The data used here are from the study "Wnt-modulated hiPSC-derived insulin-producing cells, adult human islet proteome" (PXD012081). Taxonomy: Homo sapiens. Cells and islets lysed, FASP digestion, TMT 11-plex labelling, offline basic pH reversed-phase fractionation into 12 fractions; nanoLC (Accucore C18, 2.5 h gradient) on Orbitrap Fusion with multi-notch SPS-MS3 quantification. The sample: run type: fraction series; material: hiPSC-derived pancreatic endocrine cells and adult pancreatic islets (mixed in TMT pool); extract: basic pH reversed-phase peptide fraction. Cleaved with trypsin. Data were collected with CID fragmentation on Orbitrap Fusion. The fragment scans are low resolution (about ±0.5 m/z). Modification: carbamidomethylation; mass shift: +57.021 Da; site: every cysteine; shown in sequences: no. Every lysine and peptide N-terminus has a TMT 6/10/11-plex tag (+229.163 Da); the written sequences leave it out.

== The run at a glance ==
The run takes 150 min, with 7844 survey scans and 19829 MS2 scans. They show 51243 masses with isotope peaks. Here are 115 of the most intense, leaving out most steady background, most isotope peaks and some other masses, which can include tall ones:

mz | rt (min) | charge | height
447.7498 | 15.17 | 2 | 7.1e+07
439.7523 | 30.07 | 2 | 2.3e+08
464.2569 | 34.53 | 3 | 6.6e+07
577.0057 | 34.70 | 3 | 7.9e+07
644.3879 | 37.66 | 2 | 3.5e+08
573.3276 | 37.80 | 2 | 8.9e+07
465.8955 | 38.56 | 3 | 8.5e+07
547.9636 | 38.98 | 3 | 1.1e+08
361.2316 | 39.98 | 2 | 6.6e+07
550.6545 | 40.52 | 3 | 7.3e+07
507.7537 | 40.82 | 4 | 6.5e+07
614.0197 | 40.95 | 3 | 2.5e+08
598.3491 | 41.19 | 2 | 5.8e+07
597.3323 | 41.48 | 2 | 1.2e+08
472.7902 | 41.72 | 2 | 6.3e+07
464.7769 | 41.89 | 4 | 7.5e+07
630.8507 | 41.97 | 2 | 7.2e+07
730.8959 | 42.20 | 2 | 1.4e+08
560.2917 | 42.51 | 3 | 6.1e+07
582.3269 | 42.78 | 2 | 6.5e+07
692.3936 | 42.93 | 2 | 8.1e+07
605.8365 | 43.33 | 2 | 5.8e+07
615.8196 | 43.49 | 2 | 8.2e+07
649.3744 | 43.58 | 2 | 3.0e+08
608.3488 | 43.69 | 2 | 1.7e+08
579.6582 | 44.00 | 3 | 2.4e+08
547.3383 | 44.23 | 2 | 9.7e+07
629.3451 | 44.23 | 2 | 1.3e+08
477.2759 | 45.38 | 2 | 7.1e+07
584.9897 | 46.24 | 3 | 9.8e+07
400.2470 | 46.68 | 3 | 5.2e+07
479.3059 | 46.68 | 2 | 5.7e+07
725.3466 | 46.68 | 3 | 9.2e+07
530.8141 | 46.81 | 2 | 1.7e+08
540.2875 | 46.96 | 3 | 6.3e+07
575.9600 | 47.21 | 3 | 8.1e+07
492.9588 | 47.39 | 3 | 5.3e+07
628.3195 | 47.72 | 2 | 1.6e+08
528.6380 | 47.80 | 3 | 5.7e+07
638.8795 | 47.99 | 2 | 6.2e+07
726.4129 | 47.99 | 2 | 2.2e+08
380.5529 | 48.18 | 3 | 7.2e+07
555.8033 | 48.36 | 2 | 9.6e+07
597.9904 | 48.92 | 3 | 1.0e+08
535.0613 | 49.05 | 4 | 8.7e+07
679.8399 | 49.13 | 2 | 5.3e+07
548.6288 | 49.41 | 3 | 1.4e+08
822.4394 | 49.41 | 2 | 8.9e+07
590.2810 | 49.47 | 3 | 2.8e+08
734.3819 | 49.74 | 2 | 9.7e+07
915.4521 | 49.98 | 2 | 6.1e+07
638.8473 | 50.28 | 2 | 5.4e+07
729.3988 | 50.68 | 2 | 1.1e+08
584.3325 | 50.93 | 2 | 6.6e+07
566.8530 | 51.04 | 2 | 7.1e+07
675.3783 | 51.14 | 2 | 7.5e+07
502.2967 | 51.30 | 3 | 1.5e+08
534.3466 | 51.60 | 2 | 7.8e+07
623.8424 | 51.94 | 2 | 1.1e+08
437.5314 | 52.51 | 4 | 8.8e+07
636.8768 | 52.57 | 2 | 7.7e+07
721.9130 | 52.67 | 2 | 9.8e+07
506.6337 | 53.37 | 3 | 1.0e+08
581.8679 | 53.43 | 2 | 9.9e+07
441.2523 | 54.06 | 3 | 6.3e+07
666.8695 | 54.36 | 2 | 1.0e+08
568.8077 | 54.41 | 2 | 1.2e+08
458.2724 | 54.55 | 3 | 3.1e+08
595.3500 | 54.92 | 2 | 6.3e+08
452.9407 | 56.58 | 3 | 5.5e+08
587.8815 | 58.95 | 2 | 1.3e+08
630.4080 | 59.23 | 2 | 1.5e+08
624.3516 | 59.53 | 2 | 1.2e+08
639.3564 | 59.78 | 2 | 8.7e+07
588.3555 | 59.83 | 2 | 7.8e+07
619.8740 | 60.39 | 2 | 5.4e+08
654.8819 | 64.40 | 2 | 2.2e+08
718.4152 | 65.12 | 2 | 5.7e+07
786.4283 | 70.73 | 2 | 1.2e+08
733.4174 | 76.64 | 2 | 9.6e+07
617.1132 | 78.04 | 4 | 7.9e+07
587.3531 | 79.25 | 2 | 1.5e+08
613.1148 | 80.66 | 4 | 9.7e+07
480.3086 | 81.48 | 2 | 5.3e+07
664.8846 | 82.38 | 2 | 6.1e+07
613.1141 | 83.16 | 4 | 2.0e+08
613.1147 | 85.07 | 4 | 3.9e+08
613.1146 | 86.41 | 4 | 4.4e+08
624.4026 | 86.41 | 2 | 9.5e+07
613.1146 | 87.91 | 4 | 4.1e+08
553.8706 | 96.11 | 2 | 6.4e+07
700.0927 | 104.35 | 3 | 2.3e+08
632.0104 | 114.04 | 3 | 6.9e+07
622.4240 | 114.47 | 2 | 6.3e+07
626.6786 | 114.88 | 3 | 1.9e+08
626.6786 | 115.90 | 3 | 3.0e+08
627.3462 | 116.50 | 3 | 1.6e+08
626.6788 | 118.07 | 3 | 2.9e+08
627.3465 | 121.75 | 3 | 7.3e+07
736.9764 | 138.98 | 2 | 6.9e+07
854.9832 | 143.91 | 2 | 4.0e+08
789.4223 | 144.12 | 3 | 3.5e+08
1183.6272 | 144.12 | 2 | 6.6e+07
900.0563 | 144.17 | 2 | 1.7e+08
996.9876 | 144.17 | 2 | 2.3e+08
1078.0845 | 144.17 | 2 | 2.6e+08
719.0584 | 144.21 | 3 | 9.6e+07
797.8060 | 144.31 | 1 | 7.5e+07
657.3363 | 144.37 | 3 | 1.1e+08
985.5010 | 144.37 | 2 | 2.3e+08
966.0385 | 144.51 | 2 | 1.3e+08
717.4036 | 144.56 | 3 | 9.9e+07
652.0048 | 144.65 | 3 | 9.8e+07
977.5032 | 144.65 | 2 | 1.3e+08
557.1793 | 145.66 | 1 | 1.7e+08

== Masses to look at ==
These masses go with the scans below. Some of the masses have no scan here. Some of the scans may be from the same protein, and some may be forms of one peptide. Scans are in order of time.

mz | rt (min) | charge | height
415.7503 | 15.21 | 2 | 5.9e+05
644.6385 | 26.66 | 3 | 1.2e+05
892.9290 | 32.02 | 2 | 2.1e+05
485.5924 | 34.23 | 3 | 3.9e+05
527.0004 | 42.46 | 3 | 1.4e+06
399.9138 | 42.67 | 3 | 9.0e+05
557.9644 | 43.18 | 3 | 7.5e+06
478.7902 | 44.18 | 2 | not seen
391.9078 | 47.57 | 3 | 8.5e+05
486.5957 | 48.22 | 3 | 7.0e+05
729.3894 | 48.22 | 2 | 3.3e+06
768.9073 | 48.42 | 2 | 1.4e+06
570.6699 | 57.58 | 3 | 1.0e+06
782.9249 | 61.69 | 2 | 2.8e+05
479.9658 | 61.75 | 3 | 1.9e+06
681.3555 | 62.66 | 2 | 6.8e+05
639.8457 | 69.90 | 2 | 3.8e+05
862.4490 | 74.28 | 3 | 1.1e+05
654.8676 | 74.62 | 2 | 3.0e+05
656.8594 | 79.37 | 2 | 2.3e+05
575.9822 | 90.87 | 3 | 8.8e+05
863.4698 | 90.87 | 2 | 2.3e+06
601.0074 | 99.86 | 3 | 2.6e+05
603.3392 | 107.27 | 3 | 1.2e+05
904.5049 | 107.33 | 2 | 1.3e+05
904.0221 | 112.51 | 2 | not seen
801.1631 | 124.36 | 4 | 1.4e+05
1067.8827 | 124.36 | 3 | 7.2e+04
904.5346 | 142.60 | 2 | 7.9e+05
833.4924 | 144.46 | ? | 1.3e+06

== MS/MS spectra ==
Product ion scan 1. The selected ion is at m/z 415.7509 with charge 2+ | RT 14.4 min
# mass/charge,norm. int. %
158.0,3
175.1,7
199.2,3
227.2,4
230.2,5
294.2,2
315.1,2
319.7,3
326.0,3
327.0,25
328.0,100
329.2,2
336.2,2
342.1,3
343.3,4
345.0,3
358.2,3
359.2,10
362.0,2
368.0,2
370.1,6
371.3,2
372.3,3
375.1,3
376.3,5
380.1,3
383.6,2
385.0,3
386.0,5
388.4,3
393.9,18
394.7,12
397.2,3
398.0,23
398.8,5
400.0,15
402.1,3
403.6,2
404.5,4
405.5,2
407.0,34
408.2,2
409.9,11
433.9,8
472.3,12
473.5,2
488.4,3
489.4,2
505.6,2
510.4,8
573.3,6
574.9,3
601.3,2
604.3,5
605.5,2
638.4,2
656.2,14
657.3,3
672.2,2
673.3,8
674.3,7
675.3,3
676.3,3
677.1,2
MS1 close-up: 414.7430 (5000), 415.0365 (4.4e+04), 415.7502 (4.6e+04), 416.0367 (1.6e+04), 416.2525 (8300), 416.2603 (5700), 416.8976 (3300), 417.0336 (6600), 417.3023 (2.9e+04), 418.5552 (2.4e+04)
Labelled peaks: no assignments
Best match: unknown

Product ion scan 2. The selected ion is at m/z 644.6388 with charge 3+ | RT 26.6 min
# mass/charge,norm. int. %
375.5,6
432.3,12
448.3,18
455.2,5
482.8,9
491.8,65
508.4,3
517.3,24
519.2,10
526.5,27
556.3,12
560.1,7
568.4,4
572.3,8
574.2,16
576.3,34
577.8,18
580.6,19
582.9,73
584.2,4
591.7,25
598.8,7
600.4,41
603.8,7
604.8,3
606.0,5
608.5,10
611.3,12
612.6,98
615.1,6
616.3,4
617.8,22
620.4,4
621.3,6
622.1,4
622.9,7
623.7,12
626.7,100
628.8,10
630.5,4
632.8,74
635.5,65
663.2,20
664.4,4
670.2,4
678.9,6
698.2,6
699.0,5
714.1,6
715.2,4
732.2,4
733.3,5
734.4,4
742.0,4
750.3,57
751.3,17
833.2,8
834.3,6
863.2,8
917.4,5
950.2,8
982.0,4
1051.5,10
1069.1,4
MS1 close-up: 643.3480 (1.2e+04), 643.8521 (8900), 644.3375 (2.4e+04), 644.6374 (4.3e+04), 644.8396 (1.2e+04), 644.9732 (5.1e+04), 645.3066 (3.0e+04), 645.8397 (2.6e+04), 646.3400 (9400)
Labelled peaks: 432.3 [y4], 519.2 [y5 +S], 576.3 [y6 +G], 663.2 [y7 +S], 750.3 [y8 +S], 863.2 [y9 +I], 448.3 [b5^2], 491.8 [b6^2 +S], 591.7 [b8^2 +SI], 635.5 [b9^2 +S], 678.9 [b10^2 +S], 1051.5 [b7-H2O], 582.9 [b8-H2O^2], 751.3 [y8 iso1]
Best match: EQM[+15.9949]M[+15.9949]NSSISSGSGSLR (prob. 0.90)
From: Disks large homolog 1 (DLG1, Q12959)

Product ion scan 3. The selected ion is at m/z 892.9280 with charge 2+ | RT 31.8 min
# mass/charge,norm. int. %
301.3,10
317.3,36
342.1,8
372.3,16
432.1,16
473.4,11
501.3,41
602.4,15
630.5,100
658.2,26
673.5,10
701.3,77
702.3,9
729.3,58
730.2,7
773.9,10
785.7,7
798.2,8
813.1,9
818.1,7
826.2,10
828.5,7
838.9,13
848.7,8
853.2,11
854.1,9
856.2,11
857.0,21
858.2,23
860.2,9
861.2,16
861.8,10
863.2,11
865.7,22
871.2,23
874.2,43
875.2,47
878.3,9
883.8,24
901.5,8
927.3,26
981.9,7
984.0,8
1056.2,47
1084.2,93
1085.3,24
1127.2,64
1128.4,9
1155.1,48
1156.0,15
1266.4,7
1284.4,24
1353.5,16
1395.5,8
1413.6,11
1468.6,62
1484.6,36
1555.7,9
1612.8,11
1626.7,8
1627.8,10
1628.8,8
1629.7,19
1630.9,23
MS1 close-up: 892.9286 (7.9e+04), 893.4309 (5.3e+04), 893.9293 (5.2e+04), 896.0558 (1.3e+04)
Labelled peaks: 317.3 [y3 +AAR], 432.1 [y4 +D], 658.2 [y6 +PE], 729.3 [y7 +A], 858.2 [y8 +E], 1084.2 [y10 +PE], 1155.1 [y11 +A], 1284.4 [y12 +E], 1413.6 [y13 +E], 1484.6 [y14 +A], 301.3 [b1 +A], 372.3 [b2 +A], 501.3 [b3 +E], 630.5 [b4 +E], 701.3 [b5 +A], 798.2 [b6 +P], 927.3 [b7 +E], 1056.2 [b8 +E], 1127.2 [b9 +A], 1353.5 [b11 +PE], 1468.6 [b12 +D], 1266.4 [y12-H2O], 1395.5 [y13-H2O], 473.4 [a3], 602.4 [a4], 883.8 [precursor-H2O^2], 702.3 [b5 iso1], 730.2 [y7 iso1], 1085.3 [y10 iso1], 1128.4 [b9 iso1], 1156.0 [y11 iso1]
Best match: AAEEAPEEAPEDAAR (prob. 0.99)
From: Protein lin-28 homolog A (LIN28A, Q9H9Z2)

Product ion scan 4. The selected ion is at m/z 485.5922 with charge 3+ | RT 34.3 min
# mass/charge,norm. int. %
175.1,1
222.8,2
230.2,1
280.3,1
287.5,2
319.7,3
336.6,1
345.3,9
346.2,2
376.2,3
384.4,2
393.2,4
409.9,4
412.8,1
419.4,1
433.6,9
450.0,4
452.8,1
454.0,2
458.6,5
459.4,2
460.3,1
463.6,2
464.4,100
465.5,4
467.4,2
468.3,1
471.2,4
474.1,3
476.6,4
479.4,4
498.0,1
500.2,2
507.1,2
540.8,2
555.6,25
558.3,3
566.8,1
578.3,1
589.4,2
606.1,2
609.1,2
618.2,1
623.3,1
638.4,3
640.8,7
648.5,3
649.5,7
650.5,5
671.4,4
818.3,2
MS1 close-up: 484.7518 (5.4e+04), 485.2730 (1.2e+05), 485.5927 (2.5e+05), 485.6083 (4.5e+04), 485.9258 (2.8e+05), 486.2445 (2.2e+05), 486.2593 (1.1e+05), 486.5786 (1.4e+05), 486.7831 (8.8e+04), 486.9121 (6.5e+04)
Labelled peaks: 640.8 [b9^2]
Best match: GYGVM[+15.9949]EEIRR (prob. 0.90)
From: Kelch-like protein 18 (KLHL18, O94889)

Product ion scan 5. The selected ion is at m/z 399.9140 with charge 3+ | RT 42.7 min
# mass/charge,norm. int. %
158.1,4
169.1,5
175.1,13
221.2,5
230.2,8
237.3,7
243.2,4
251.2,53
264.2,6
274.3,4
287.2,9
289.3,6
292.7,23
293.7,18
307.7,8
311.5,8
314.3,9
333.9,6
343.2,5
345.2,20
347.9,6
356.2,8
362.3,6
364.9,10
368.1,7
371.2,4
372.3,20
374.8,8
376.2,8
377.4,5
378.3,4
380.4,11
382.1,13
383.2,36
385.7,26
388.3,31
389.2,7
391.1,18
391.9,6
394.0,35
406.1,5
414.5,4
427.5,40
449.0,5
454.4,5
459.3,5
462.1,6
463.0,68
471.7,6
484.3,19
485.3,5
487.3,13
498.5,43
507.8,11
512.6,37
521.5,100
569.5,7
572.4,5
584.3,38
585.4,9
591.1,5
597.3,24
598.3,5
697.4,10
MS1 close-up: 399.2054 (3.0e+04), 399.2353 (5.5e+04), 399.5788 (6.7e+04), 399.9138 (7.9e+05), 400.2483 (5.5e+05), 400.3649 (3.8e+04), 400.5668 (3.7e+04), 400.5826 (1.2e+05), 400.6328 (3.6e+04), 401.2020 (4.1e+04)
Labelled peaks: 175.1 [y1 +R], 274.3 [y2 +V], 388.3 [y3 +N], 487.3 [y4 +V], 584.3 [y5 +P], 292.7 [y5^2], 697.4 [y6 +L], 427.5 [y7^2 +R], 345.2 [b1 +D], 251.2 [b2^2 +R], 463.0 [b6^2], 512.6 [b7^2 +V], 158.1 [y1-NH3], 371.2 [y3-NH3], 484.3 [b2-NH3], 597.3 [b3-NH3], 394.0 [precursor-H2O^3], 389.2 [y3 iso1], 485.3 [b2-NH3 iso1], 585.4 [y5 iso1], 598.3 [b3-NH3 iso1]
Best match: DRLPVNVR (prob. 0.99)
From: Alanyl-tRNA editing protein Aarsd1 (AARSD1, Q9BTE6)

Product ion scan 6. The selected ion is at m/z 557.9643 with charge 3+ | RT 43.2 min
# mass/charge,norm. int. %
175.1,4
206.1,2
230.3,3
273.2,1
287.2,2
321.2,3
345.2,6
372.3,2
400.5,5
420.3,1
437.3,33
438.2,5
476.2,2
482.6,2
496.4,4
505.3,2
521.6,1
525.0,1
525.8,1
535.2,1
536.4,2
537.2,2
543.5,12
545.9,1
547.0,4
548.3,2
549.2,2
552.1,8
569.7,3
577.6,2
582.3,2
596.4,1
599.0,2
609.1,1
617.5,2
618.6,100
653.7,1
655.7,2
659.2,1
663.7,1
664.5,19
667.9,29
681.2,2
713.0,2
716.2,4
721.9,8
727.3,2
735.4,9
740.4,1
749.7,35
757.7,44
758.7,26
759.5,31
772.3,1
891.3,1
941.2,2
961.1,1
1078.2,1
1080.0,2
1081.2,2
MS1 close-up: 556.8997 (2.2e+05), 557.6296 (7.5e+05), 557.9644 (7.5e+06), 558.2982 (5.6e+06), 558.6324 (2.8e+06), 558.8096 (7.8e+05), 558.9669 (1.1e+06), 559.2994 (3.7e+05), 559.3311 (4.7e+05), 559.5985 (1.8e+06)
Labelled peaks: 175.1 [y1 +R], 437.3 [y3 +VY], 548.3 [y7^2], 599.0 [y8^2 +T], 664.5 [y9^2 +M], 345.2 [b1 +D], 476.2 [b2 +M], 496.4 [b5^2 +TGK], 618.6 [b7^2 +ED], 667.9 [b8^2 +V], 749.7 [b9^2 +Y], 321.2 [y2-NH3], 438.2 [y3 iso1]
Best match: DMTGKEDVYR (prob. 0.99)
From: Coatomer subunit gamma-2 (COPG2, Q9UBF2)

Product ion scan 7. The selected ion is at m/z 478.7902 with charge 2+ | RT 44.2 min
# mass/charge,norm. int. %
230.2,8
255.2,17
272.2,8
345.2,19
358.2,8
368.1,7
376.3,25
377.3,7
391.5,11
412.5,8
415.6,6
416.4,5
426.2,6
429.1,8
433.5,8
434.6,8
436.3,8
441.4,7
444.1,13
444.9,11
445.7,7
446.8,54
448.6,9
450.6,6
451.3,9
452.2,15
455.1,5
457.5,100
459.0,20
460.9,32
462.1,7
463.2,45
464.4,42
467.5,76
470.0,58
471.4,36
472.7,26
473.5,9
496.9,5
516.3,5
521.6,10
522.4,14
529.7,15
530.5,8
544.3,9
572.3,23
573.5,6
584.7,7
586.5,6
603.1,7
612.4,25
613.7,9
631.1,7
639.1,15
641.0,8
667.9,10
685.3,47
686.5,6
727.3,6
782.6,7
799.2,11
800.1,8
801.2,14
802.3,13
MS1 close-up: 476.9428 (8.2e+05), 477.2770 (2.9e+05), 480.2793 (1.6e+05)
Labelled peaks: 272.2 [y2 +PR], 612.4 [y6], 345.2 [b1 +D], 572.3 [b4 +GGI], 685.3 [b5 +L], 368.1 [y3-NH3], 544.3 [a4], 470.0 [precursor-H2O^2], 573.5 [b4 iso1], 686.5 [b5 iso1]
Best match: DGGILPR (prob. 0.95)
From: Kinesin-like protein KIF20A (KIF20A, O95235)

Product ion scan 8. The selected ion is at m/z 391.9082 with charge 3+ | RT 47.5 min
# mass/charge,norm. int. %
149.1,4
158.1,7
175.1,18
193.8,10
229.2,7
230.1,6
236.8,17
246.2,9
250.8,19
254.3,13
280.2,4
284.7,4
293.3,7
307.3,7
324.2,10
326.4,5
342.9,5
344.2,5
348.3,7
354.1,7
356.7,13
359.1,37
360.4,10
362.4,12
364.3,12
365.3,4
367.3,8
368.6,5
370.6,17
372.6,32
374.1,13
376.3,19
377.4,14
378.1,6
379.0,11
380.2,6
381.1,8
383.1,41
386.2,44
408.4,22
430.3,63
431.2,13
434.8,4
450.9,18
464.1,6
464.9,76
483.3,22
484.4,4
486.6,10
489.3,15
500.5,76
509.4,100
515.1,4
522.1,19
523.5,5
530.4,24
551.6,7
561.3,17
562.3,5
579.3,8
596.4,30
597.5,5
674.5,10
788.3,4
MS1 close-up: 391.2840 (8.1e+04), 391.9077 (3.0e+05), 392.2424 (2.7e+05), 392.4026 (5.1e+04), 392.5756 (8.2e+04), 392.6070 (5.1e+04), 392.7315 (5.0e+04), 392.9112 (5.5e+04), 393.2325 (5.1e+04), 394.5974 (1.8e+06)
Labelled peaks: 175.1 [y1 +R], 246.2 [y2 +A], 359.1 [y3 +L], 430.3 [y4 +A], 561.3 [y5 +M], 674.5 [y6 +L], 788.3 [y7 +N], 193.8 [b1^2 +R], 250.8 [b2^2 +N], 307.3 [b3^2 +L], 372.6 [b4^2 +M], 408.4 [b5^2 +A], 464.9 [b6^2 +L], 158.1 [y1-NH3], 229.2 [y2-NH3], 483.3 [b2-NH3], 596.4 [b3-NH3], 500.5 [b7^2 or b2], 431.2 [y4 iso1], 484.4 [b2-NH3 iso1], 562.3 [y5 iso1], 597.5 [b3-NH3 iso1]
Best match: RNLMALAR (prob. 0.99)
From: Synaptic vesicle membrane protein VAT-1 homolog (VAT1, Q99536)

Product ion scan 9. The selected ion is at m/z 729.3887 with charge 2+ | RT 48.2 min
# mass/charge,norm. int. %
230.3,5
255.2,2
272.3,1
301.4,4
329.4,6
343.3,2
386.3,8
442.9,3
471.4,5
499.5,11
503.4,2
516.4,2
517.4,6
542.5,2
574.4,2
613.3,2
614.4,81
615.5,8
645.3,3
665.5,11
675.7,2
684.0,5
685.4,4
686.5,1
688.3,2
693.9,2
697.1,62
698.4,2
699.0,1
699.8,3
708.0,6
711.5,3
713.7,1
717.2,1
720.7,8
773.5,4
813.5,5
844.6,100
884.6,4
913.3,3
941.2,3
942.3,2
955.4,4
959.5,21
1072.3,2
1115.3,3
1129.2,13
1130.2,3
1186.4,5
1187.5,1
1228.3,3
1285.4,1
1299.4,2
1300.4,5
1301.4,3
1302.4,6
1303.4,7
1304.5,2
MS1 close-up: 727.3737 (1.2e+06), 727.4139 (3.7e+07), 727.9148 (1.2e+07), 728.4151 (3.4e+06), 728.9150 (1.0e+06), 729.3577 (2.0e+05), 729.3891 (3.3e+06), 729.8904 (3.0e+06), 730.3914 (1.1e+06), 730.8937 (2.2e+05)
Labelled peaks: 272.3 [y2 +PR], 343.3 [y3 +A], 503.4 [y4 +C], 574.4 [y5 +A], 645.3 [y6 +A], 773.5 [y7 +Q], 844.6 [y8 +A], 959.5 [y9 +N[+0.9840]], 329.4 [b1 +V], 386.3 [b2 +G], 499.5 [b3 +L], 614.4 [b4 +N[+0.9840]], 685.4 [b5 +A], 813.5 [b6 +Q], 884.6 [b7 +A], 255.2 [y2-NH3], 301.4 [a1], 471.4 [a3], 720.7 [precursor-H2O^2], 615.5 [b4 iso1], 686.5 [b5 iso1]
Best match: VGLN[+0.9840]AQAACAPR (prob. 0.99)
From: Nestin (NES, P48681)

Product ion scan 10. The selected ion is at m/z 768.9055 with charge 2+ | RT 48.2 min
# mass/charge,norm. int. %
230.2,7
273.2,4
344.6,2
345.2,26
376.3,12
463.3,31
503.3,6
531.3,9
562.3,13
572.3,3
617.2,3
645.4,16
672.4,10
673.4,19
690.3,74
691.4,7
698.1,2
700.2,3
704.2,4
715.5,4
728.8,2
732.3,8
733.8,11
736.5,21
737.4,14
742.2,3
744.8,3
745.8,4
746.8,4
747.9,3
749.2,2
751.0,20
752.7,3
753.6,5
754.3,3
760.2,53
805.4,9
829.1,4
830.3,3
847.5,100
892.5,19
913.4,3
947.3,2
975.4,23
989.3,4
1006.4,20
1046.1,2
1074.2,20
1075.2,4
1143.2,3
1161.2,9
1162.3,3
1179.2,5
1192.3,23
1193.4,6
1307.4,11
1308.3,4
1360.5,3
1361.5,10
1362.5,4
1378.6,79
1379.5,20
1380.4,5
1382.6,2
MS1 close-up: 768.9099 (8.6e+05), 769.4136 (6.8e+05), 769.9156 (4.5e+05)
Labelled peaks: 376.3 [y1 +K], 463.3 [y2 +S], 562.3 [y3 +V], 690.3 [y4 +Q], 805.4 [y5 +D], 892.5 [y6 +S], 1006.4 [y7 +N], 1192.3 [y8 +W], 345.2 [b1 +D], 531.3 [b2 +W], 645.4 [b3 +N], 732.3 [b4 +S], 847.5 [b5 +D], 975.4 [b6 +Q], 672.4 [y4-H2O], 673.4 [y4-NH3], 503.3 [a2], 617.2 [a3], 704.2 [a4], 760.2 [precursor-H2O^2], 691.4 [y4 iso1], 1193.4 [y8 iso1]
Best match: DWNSDQVSK (prob. 0.99)
From: Chymotrypsin-like elastase family member 2B (CELA2B, P08218)

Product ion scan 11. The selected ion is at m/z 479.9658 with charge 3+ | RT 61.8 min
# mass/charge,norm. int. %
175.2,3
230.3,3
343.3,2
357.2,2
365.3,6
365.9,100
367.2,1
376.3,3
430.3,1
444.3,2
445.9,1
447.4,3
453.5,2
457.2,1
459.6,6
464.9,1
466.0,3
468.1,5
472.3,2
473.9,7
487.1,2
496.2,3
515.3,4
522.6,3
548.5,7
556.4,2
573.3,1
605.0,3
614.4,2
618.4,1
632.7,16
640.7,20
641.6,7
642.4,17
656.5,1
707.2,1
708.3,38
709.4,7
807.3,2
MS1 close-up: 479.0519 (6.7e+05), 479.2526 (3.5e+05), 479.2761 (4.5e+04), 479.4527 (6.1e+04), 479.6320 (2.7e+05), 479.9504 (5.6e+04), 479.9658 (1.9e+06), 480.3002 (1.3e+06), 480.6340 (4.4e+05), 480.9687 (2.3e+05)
Labelled peaks: 175.2 [y1 +R], 365.9 [y4^2 +VVK], 548.5 [y7^2 +SYD], 708.3 [b4], 807.3 [b5 +V], 632.7 [b7^2 +VK], 515.3 [y2-NH3], 709.4 [b4 iso1]
Best match: ISYDVVKR (prob. 0.99)
From: Coatomer subunit gamma-2 (COPG2, Q9UBF2)

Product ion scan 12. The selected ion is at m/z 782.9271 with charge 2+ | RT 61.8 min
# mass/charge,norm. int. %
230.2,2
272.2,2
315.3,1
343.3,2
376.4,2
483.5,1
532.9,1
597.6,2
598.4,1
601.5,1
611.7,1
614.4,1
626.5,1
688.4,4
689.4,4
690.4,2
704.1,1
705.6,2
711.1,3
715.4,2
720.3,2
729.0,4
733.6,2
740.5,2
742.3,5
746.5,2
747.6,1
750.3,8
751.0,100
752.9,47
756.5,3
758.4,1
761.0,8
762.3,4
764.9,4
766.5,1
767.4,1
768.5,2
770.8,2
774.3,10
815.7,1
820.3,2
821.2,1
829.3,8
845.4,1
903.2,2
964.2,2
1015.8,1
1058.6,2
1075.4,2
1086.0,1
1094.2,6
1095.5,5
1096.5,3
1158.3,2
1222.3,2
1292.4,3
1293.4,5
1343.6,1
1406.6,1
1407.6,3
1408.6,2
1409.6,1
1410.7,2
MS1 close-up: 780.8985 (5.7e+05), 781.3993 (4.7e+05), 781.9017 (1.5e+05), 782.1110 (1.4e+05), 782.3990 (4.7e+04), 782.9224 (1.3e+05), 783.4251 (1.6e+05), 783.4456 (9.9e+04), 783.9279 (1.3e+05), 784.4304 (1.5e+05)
Labelled peaks: 376.4 [y1 +K], 343.3 [b1 +L], 1058.6 [y7-NH3], 774.3 [precursor-H2O^2]
Best match: LM[+15.9949]TAYNSYK (prob. 0.90)
From: Protein sel-1 homolog 1 (SEL1L, Q9UBV2)

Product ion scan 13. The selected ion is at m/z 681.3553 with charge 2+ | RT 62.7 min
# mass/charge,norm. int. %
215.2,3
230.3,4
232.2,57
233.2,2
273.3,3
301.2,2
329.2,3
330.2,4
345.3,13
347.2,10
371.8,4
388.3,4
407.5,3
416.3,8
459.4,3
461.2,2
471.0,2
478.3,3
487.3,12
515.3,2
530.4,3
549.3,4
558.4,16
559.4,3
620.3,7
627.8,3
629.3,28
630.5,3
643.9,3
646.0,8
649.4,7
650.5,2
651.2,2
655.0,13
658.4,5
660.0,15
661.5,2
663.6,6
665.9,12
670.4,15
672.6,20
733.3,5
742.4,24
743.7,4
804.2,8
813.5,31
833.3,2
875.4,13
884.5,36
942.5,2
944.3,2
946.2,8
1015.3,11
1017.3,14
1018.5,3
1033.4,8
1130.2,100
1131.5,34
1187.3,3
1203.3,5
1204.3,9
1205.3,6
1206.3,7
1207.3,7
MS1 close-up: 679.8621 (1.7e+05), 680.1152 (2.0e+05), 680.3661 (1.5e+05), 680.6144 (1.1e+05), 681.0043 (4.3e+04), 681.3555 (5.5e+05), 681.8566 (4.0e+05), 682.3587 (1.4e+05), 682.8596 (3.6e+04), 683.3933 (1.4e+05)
Labelled peaks: 232.2 [y2 +GR], 345.3 [y3 +L], 804.2 [y7], 301.2 [b1 +A], 558.4 [b3 +AW], 1017.3 [b7], 1130.2 [b8 +L], 215.2 [y2-NH3], 273.3 [a1], 530.4 [a3], 672.6 [precursor-H2O^2]
Best match: AAWMPACLGR (prob. 0.25); or something unlisted (prob. 0.75)
From: Cadherin EGF LAG seven-pass G-type receptor 3 (CELSR3, Q9NYQ7), if the peptide is right

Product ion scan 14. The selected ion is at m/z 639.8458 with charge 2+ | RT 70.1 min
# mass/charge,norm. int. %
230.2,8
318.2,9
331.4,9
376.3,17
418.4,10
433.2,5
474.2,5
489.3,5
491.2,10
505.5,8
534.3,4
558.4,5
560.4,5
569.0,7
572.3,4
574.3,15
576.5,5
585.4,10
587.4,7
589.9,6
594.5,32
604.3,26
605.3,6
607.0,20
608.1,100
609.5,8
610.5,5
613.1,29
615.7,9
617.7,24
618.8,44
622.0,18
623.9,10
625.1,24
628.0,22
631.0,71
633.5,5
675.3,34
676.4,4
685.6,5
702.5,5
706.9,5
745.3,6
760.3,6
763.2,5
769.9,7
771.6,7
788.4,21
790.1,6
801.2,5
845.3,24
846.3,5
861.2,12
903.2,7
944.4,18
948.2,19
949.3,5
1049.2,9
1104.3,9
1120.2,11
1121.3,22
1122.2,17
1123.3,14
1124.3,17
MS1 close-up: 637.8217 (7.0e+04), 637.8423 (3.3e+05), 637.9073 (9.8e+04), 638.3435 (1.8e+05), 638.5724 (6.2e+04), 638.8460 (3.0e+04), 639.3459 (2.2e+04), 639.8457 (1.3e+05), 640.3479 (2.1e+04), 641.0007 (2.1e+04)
Labelled peaks: 491.2 [y4], 675.3 [y6 +AL], 861.2 [y7 +W], 948.2 [y8 +S], 418.4 [b2 +TS], 788.4 [b5 +WAL], 845.3 [b6 +G], 944.4 [b7 +V], 474.2 [y4-NH3], 604.3 [b3 or y5], 631.0 [precursor-H2O^2], 676.4 [y6 iso1], 846.3 [b6 iso1], 949.3 [y8 iso1]
Best match: TSWALGVCR (prob. 0.99)
From: E3 ubiquitin-protein ligase TRIM11 (TRIM11, Q96F44)

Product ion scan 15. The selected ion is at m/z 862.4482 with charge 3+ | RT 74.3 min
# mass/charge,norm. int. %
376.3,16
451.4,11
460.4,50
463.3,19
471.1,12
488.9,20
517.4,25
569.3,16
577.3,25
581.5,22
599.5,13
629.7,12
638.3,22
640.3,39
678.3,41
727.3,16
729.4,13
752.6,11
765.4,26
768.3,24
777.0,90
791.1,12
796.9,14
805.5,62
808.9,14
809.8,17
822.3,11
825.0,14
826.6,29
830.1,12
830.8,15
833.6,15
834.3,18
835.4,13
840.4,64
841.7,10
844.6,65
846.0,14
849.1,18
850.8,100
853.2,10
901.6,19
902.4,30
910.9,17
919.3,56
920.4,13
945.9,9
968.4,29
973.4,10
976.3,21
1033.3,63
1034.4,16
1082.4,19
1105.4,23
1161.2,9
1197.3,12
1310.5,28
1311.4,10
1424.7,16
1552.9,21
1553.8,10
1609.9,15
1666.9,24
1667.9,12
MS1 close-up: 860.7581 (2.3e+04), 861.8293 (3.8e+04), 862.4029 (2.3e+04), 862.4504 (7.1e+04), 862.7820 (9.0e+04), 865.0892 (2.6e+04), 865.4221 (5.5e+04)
Labelled peaks: 376.3 [y1 +K], 463.3 [y2 +S], 577.3 [y3 +N], 678.3 [y4 +T], 765.4 [y5 +S], 822.3 [y6 +G], 919.3 [y7 +P], 460.4 [y7^2], 976.3 [y8 +G], 488.9 [y8^2], 1033.3 [y9 +G], 517.4 [y9^2], 581.5 [y10^2 +Q], 638.3 [y11^2 +N], 752.6 [y13^2 +DL], 809.8 [y14^2 +N], 973.4 [y17^2 +SLQ], 569.3 [b5], 640.3 [b6 +A], 727.3 [b7 +S], 840.4 [b8 +L], 968.4 [b9 +Q], 1082.4 [b10 +N], 599.5 [b11^2 +D], 1310.5 [b12 +L], 1424.7 [b13 +N], 1552.9 [b14 +Q], 777.0 [b14^2], 1609.9 [b15 +G], 805.5 [b15^2], 1666.9 [b16 +G], 834.3 [b16^2], 910.9 [b18^2 +PG], 1105.4 [b22^2], 825.0 [b16-H2O^2], 920.4 [y7 iso1], 1034.4 [y9 iso1], 1311.4 [b12 iso1], 1553.8 [b14 iso1], 1667.9 [b16 iso1]
Best match: GGGPAASLQNDLNQGGPGSTNSK (prob. 0.99)
From: Abscission/NoCut checkpoint regulator (ZFYVE19, Q96K21)

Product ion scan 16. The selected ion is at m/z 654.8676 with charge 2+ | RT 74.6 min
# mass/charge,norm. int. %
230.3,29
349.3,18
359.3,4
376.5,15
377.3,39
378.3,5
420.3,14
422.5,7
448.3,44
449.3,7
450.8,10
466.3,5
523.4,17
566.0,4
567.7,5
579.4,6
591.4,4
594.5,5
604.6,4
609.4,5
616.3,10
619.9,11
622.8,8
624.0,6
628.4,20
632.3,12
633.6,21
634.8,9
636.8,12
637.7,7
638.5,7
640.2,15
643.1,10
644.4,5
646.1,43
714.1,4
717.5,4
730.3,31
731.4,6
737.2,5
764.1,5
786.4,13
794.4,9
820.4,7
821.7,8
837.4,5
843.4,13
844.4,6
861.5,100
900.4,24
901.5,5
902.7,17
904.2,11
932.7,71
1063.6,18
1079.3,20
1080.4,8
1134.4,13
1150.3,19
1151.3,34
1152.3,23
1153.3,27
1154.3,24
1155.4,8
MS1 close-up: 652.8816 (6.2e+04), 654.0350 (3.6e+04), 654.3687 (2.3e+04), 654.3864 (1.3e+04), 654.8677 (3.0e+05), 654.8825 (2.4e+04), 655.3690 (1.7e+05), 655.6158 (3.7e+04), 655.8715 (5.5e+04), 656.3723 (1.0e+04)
Labelled peaks: 466.3 [y4], 579.4 [y5 +L], 861.5 [y8 +PAN], 932.7 [y9 +A], 377.3 [b1 +F], 448.3 [b2 +A], 616.3 [b4 +PA], 730.3 [b5 +N], 843.4 [b6 +L], 900.4 [b7 +G], 1063.6 [b8 +Y], 1134.4 [b9 +A], 349.3 [a1], 420.3 [a2], 646.1 [precursor-H2O^2], 378.3 [b1 iso1], 731.4 [b5 iso1], 901.5 [b7 iso1]
Best match: FAPANLGYAR (prob. 0.99)
From: Transmembrane 7 superfamily member 3 (TM7SF3, Q9NS93)

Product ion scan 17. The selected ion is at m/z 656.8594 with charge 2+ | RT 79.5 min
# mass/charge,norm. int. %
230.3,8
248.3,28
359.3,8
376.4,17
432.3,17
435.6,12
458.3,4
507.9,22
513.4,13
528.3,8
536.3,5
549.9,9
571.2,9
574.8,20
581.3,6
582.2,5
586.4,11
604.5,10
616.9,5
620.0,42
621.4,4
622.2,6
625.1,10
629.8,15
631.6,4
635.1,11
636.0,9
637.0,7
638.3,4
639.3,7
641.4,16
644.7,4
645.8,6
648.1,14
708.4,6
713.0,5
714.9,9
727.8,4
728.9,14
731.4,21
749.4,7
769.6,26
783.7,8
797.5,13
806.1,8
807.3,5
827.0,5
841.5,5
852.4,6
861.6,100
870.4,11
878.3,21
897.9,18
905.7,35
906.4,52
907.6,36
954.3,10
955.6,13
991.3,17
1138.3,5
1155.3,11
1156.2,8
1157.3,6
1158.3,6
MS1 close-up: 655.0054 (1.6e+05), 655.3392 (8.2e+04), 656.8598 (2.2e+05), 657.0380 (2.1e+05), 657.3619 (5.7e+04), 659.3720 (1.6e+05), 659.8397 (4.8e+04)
Labelled peaks: 954.3 [y7], 359.3 [b1 +E], 458.3 [b2 +V], 586.4 [b3 +Q], 749.4 [b4 +Y], 878.3 [b5 +E], 991.3 [b6 +I], 1138.3 [b7 +F], 731.4 [b4-H2O]
Best match: EVQYEIFR (prob. 0.99)
From: Teneurin-4 (TENM4, Q6N022)

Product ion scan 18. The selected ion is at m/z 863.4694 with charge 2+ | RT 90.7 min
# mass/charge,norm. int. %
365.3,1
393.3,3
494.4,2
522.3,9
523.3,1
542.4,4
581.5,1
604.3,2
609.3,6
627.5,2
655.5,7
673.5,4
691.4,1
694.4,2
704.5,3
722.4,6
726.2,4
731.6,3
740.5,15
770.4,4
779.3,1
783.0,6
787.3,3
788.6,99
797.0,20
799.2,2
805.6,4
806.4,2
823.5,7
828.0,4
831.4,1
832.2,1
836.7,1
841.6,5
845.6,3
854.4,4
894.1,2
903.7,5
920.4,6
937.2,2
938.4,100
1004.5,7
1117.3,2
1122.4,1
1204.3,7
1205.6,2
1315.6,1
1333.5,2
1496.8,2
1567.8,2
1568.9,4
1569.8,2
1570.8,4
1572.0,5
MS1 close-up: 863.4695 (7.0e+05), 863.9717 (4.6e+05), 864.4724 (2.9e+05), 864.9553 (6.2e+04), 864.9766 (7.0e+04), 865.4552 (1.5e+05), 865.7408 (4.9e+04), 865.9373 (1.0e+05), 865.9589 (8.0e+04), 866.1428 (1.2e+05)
Labelled peaks: 691.4 [y4], 788.6 [y5 +P], 903.7 [y6 +D], 1004.5 [y7 +T], 1333.5 [y10 +ESL], 393.3 [b1 +Y], 522.3 [b2 +E], 609.3 [b3 +S], 722.4 [b4 +L], 823.5 [b5 +T], 938.4 [b6 +D], 740.5 [b9^2 +PSK], 797.0 [b10^2 +L], 673.5 [y4-H2O], 770.4 [y5-H2O], 704.5 [b4-H2O], 805.6 [b5-H2O], 920.4 [b6-H2O], 365.3 [a1], 854.4 [precursor-H2O^2], 523.3 [b2 iso1]
Best match: YESLTDPSKLD (prob. 0.99)
From: Heat shock protein HSP 90-beta (HSP90AB1, P08238) (or a close relative)

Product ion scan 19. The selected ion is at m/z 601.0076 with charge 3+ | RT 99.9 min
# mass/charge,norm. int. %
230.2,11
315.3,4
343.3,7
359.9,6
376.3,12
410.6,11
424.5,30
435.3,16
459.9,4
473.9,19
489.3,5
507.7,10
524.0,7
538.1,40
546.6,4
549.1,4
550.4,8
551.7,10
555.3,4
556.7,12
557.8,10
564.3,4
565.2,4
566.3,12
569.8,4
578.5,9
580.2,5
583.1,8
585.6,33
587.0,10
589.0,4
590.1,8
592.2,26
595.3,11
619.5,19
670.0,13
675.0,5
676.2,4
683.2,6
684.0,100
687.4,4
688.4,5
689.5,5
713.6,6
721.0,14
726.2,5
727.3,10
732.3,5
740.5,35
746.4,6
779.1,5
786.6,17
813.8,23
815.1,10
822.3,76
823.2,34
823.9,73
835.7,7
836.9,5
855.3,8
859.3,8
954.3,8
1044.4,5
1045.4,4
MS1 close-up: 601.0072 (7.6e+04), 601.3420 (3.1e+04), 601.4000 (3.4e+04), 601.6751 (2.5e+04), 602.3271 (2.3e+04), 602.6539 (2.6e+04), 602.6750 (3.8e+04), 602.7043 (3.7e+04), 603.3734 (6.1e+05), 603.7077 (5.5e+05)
Labelled peaks: 435.3 [y3 +IFR], 564.3 [y4 +E], 727.3 [y5 +Y], 855.3 [y6 +Q], 721.0 [y9^2 +KEV], 359.9 [b2^2 +MK], 424.5 [b3^2 +E], 473.9 [b4^2 +V], 538.1 [b5^2 +Q], 619.5 [b6^2 +Y], 684.0 [b7^2 +E], 740.5 [b8^2 +I], 813.8 [b9^2 +F], 595.3 [precursor-H2O^3]
Best match: MKEVQYEIFR (prob. 0.99)
From: Teneurin-4 (TENM4, Q6N022)

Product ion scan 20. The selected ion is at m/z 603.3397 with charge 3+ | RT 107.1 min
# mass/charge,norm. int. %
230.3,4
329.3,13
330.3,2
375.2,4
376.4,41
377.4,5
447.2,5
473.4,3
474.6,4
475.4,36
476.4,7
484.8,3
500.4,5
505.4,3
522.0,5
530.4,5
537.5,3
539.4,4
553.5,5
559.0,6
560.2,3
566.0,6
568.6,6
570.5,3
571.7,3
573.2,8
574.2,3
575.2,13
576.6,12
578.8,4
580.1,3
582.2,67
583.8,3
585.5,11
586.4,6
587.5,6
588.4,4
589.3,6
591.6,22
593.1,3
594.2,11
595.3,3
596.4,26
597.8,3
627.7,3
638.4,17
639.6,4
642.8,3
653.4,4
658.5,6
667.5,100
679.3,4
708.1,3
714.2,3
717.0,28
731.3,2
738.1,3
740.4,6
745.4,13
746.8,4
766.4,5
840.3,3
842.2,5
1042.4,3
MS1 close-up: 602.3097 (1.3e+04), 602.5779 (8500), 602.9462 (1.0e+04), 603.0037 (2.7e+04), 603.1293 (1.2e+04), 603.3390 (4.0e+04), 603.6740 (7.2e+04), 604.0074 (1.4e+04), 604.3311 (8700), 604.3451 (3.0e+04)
Labelled peaks: 376.4 [y1 +K], 475.4 [y2 +V], 638.4 [y3 +Y], 766.4 [y4 +Q], 484.8 [y6^2 +SD], 740.4 [y11^2], 329.3 [b1 +V], 596.4 [b4 +PGL], 667.5 [b10^2], 717.0 [b11^2 +V], 377.4 [y1 iso1], 476.4 [y2 iso1], 639.6 [y3 iso1]
Best match: VPGLPM[+15.9949]SDQYVK (prob. 0.99)
From: AP-3 complex subunit delta-1 (AP3D1, O14617)

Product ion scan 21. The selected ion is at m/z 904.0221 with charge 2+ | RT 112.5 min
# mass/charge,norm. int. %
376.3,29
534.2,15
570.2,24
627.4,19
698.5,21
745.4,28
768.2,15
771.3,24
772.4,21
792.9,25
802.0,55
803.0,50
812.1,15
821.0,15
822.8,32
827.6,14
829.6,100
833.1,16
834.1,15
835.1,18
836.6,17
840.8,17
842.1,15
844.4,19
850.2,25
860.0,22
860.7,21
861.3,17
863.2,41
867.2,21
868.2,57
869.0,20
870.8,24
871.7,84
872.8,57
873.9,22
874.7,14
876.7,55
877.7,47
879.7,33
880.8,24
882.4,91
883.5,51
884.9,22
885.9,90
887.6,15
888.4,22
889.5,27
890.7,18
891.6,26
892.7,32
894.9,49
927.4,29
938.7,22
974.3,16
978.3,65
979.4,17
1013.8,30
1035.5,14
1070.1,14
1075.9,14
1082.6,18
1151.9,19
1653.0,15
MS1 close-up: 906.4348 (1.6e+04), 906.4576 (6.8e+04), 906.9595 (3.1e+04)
Labelled peaks: 376.3 [y1 +K], 534.2 [y3 +SA], 829.6 [y6 +PVV], 894.9 [precursor-H2O^2]
Best match: IFSGTGADPVVSAK (prob. 0.40); or QKGFREQQATR (prob. 0.05); or something unlisted (prob. 0.55)
Different peptides fit this precursor.
From: GDNF family receptor alpha-2 (GFRA2, O00451), if the peptide is right

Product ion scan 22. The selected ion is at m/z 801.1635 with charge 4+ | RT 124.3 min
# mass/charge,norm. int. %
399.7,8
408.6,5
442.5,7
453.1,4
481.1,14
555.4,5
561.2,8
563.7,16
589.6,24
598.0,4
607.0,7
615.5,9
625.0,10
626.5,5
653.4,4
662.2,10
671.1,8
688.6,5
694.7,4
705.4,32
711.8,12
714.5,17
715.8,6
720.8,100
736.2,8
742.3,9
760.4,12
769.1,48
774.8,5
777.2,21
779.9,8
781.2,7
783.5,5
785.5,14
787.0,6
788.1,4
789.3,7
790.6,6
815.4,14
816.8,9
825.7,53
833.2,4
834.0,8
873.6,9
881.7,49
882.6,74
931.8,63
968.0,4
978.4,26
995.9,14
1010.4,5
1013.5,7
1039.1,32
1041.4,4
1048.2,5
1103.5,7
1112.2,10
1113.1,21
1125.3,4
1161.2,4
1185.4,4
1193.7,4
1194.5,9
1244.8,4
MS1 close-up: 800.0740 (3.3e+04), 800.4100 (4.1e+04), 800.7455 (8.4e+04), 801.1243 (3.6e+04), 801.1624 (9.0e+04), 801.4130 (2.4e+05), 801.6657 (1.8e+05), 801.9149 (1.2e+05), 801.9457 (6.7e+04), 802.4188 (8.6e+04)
Labelled peaks: 589.6 [y8^2], 625.0 [y9^2 +A], 769.1 [y11^2 +QC], 825.7 [y12^2 +I], 881.7 [y13^2 +L], 931.8 [y14^2 +V], 995.9 [y15^2 +Q], 1039.1 [y16^2 +S], 742.3 [y17^3 +M[+15.9949]], 1244.8 [y19^2 +TY], 615.5 [b4], 714.5 [b5 +V], 815.4 [b6 +T], 978.4 [b7 +Y], 777.2 [b12^2], 1194.5 [b9-H2O or y18^2]
Best match: TLGNVTYM[+15.9949]SQVLIQCAGSEEKNER (prob. 0.99)
From: Rho guanine nucleotide exchange factor 7 (ARHGEF7, Q14155)

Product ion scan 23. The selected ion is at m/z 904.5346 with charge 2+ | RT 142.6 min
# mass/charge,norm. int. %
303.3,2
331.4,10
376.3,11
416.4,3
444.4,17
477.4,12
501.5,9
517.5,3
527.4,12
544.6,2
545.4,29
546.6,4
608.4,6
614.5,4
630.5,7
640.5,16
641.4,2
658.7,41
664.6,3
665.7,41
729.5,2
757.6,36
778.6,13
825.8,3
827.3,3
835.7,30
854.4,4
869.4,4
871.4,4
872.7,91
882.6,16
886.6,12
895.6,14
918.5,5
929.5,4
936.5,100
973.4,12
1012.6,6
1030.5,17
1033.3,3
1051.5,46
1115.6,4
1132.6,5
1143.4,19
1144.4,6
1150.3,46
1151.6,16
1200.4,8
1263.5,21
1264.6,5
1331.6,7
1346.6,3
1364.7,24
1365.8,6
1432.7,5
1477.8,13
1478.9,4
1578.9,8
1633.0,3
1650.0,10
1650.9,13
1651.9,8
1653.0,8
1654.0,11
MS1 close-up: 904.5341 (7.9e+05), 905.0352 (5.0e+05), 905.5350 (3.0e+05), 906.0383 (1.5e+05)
Labelled peaks: 376.3 [y1 +K], 477.4 [y2 +T], 608.4 [y3 +M], 665.7 [y4 +G], 778.6 [y5 +I], 835.7 [y6 +G], 936.5 [y7 +T], 1051.5 [y8 +D], 1150.3 [y9 +V], 1263.5 [y10 +I], 1364.7 [y11 +T], 1477.8 [y12 +L], 331.4 [b1 +T], 444.4 [b2 +L], 545.4 [b3 +T], 658.7 [b4 +I], 757.6 [b5 +V], 872.7 [b6 +D], 973.4 [b7 +T], 1030.5 [b8 +G], 1432.7 [b12], 918.5 [y7-H2O], 1132.6 [y9-H2O], 1346.6 [y11-H2O], 527.4 [b3-H2O], 640.5 [b4-H2O], 854.4 [b6-H2O], 1012.6 [b8-H2O], 303.3 [a1], 416.4 [a2], 517.5 [a3], 630.5 [a4], 729.5 [a5], 895.6 [precursor-H2O^2], 546.6 [b3 iso1], 641.4 [b4-H2O iso1], 1264.6 [y10 iso1], 1365.8 [y11 iso1], 1478.9 [y12 iso1]
Best match: TLTIVDTGIGMTK (prob. 0.50); or TLTLVDTGIGMTK (prob. 0.50)
These differ only by I and L, which have the same mass.
From: Heat shock protein HSP 90-beta (HSP90AB1, P08238) (or a close relative)

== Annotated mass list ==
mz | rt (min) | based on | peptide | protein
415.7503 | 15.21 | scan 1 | unassigned | -
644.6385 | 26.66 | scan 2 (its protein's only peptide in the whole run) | EQM[+15.9949]M[+15.9949]NSSISSGSGSLR | DLG1 (rests on one peptide)
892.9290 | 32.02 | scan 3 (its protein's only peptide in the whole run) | AAEEAPEEAPEDAAR | LIN28A (rests on one peptide)
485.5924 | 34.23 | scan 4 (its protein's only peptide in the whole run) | GYGVM[+15.9949]EEIRR | KLHL18 (rests on one peptide)
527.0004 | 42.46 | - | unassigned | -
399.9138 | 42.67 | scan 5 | DRLPVNVR | AARSD1
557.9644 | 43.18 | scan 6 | DMTGKEDVYR | COPG2
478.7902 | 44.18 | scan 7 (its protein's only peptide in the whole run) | DGGILPR | KIF20A (rests on one peptide)
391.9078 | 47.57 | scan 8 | RNLMALAR | VAT1
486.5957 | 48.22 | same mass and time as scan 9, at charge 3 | VGLN[+0.9840]AQAACAPR | NES
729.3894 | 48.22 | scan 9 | VGLN[+0.9840]AQAACAPR | NES
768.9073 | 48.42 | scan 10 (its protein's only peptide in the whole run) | DWNSDQVSK | CELA2B (rests on one peptide)
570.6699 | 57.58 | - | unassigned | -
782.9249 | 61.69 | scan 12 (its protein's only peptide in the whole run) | LM[+15.9949]TAYNSYK | SEL1L (rests on one peptide)
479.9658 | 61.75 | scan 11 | ISYDVVKR | COPG2
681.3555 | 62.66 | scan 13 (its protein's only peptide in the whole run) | AAWMPACLGR (only a guess) | CELSR3, if the peptide is right (rests on one peptide)
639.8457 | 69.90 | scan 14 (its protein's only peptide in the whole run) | TSWALGVCR | TRIM11 (rests on one peptide)
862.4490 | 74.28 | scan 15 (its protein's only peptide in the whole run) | GGGPAASLQNDLNQGGPGSTNSK | ZFYVE19 (rests on one peptide)
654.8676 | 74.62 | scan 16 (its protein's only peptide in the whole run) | FAPANLGYAR | TM7SF3 (rests on one peptide)
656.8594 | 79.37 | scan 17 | EVQYEIFR | TENM4
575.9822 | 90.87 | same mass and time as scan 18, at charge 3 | YESLTDPSKLD | HSP90AB1 (or a close relative)
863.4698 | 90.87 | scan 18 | YESLTDPSKLD | HSP90AB1 (or a close relative)
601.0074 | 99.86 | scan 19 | MKEVQYEIFR | TENM4
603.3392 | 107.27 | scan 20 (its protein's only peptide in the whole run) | VPGLPM[+15.9949]SDQYVK | AP3D1 (rests on one peptide)
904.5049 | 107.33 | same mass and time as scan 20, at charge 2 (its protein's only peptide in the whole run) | VPGLPM[+15.9949]SDQYVK | AP3D1 (rests on one peptide)
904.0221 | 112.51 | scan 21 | IFSGTGADPVVSAK (only a guess) | GFRA2, if the peptide is right
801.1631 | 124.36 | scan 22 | TLGNVTYM[+15.9949]SQVLIQCAGSEEKNER | ARHGEF7
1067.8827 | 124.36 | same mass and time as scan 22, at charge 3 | TLGNVTYM[+15.9949]SQVLIQCAGSEEKNER | ARHGEF7
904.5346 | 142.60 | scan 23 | TLTIVDTGIGMTK (I or L uncertain) | HSP90AB1 (or a close relative)
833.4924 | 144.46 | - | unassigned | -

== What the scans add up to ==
- Scans 6 and 11: 2 peptides of Coatomer subunit gamma-2 (COPG2, Q9UBF2). These scans cover residues 112-121 and 169-176 of its 871 residues.
- Scans 17 and 19: 2 peptides of Teneurin-4 (TENM4, Q6N022). These scans cover residues 2151-2160 of its 2769 residues.
- Scans 18 and 23: 2 peptides of Heat shock protein HSP 90-beta (HSP90AB1, P08238). These scans cover residues 56-66 and 83-95 of its 724 residues. Each could also come from a close relative.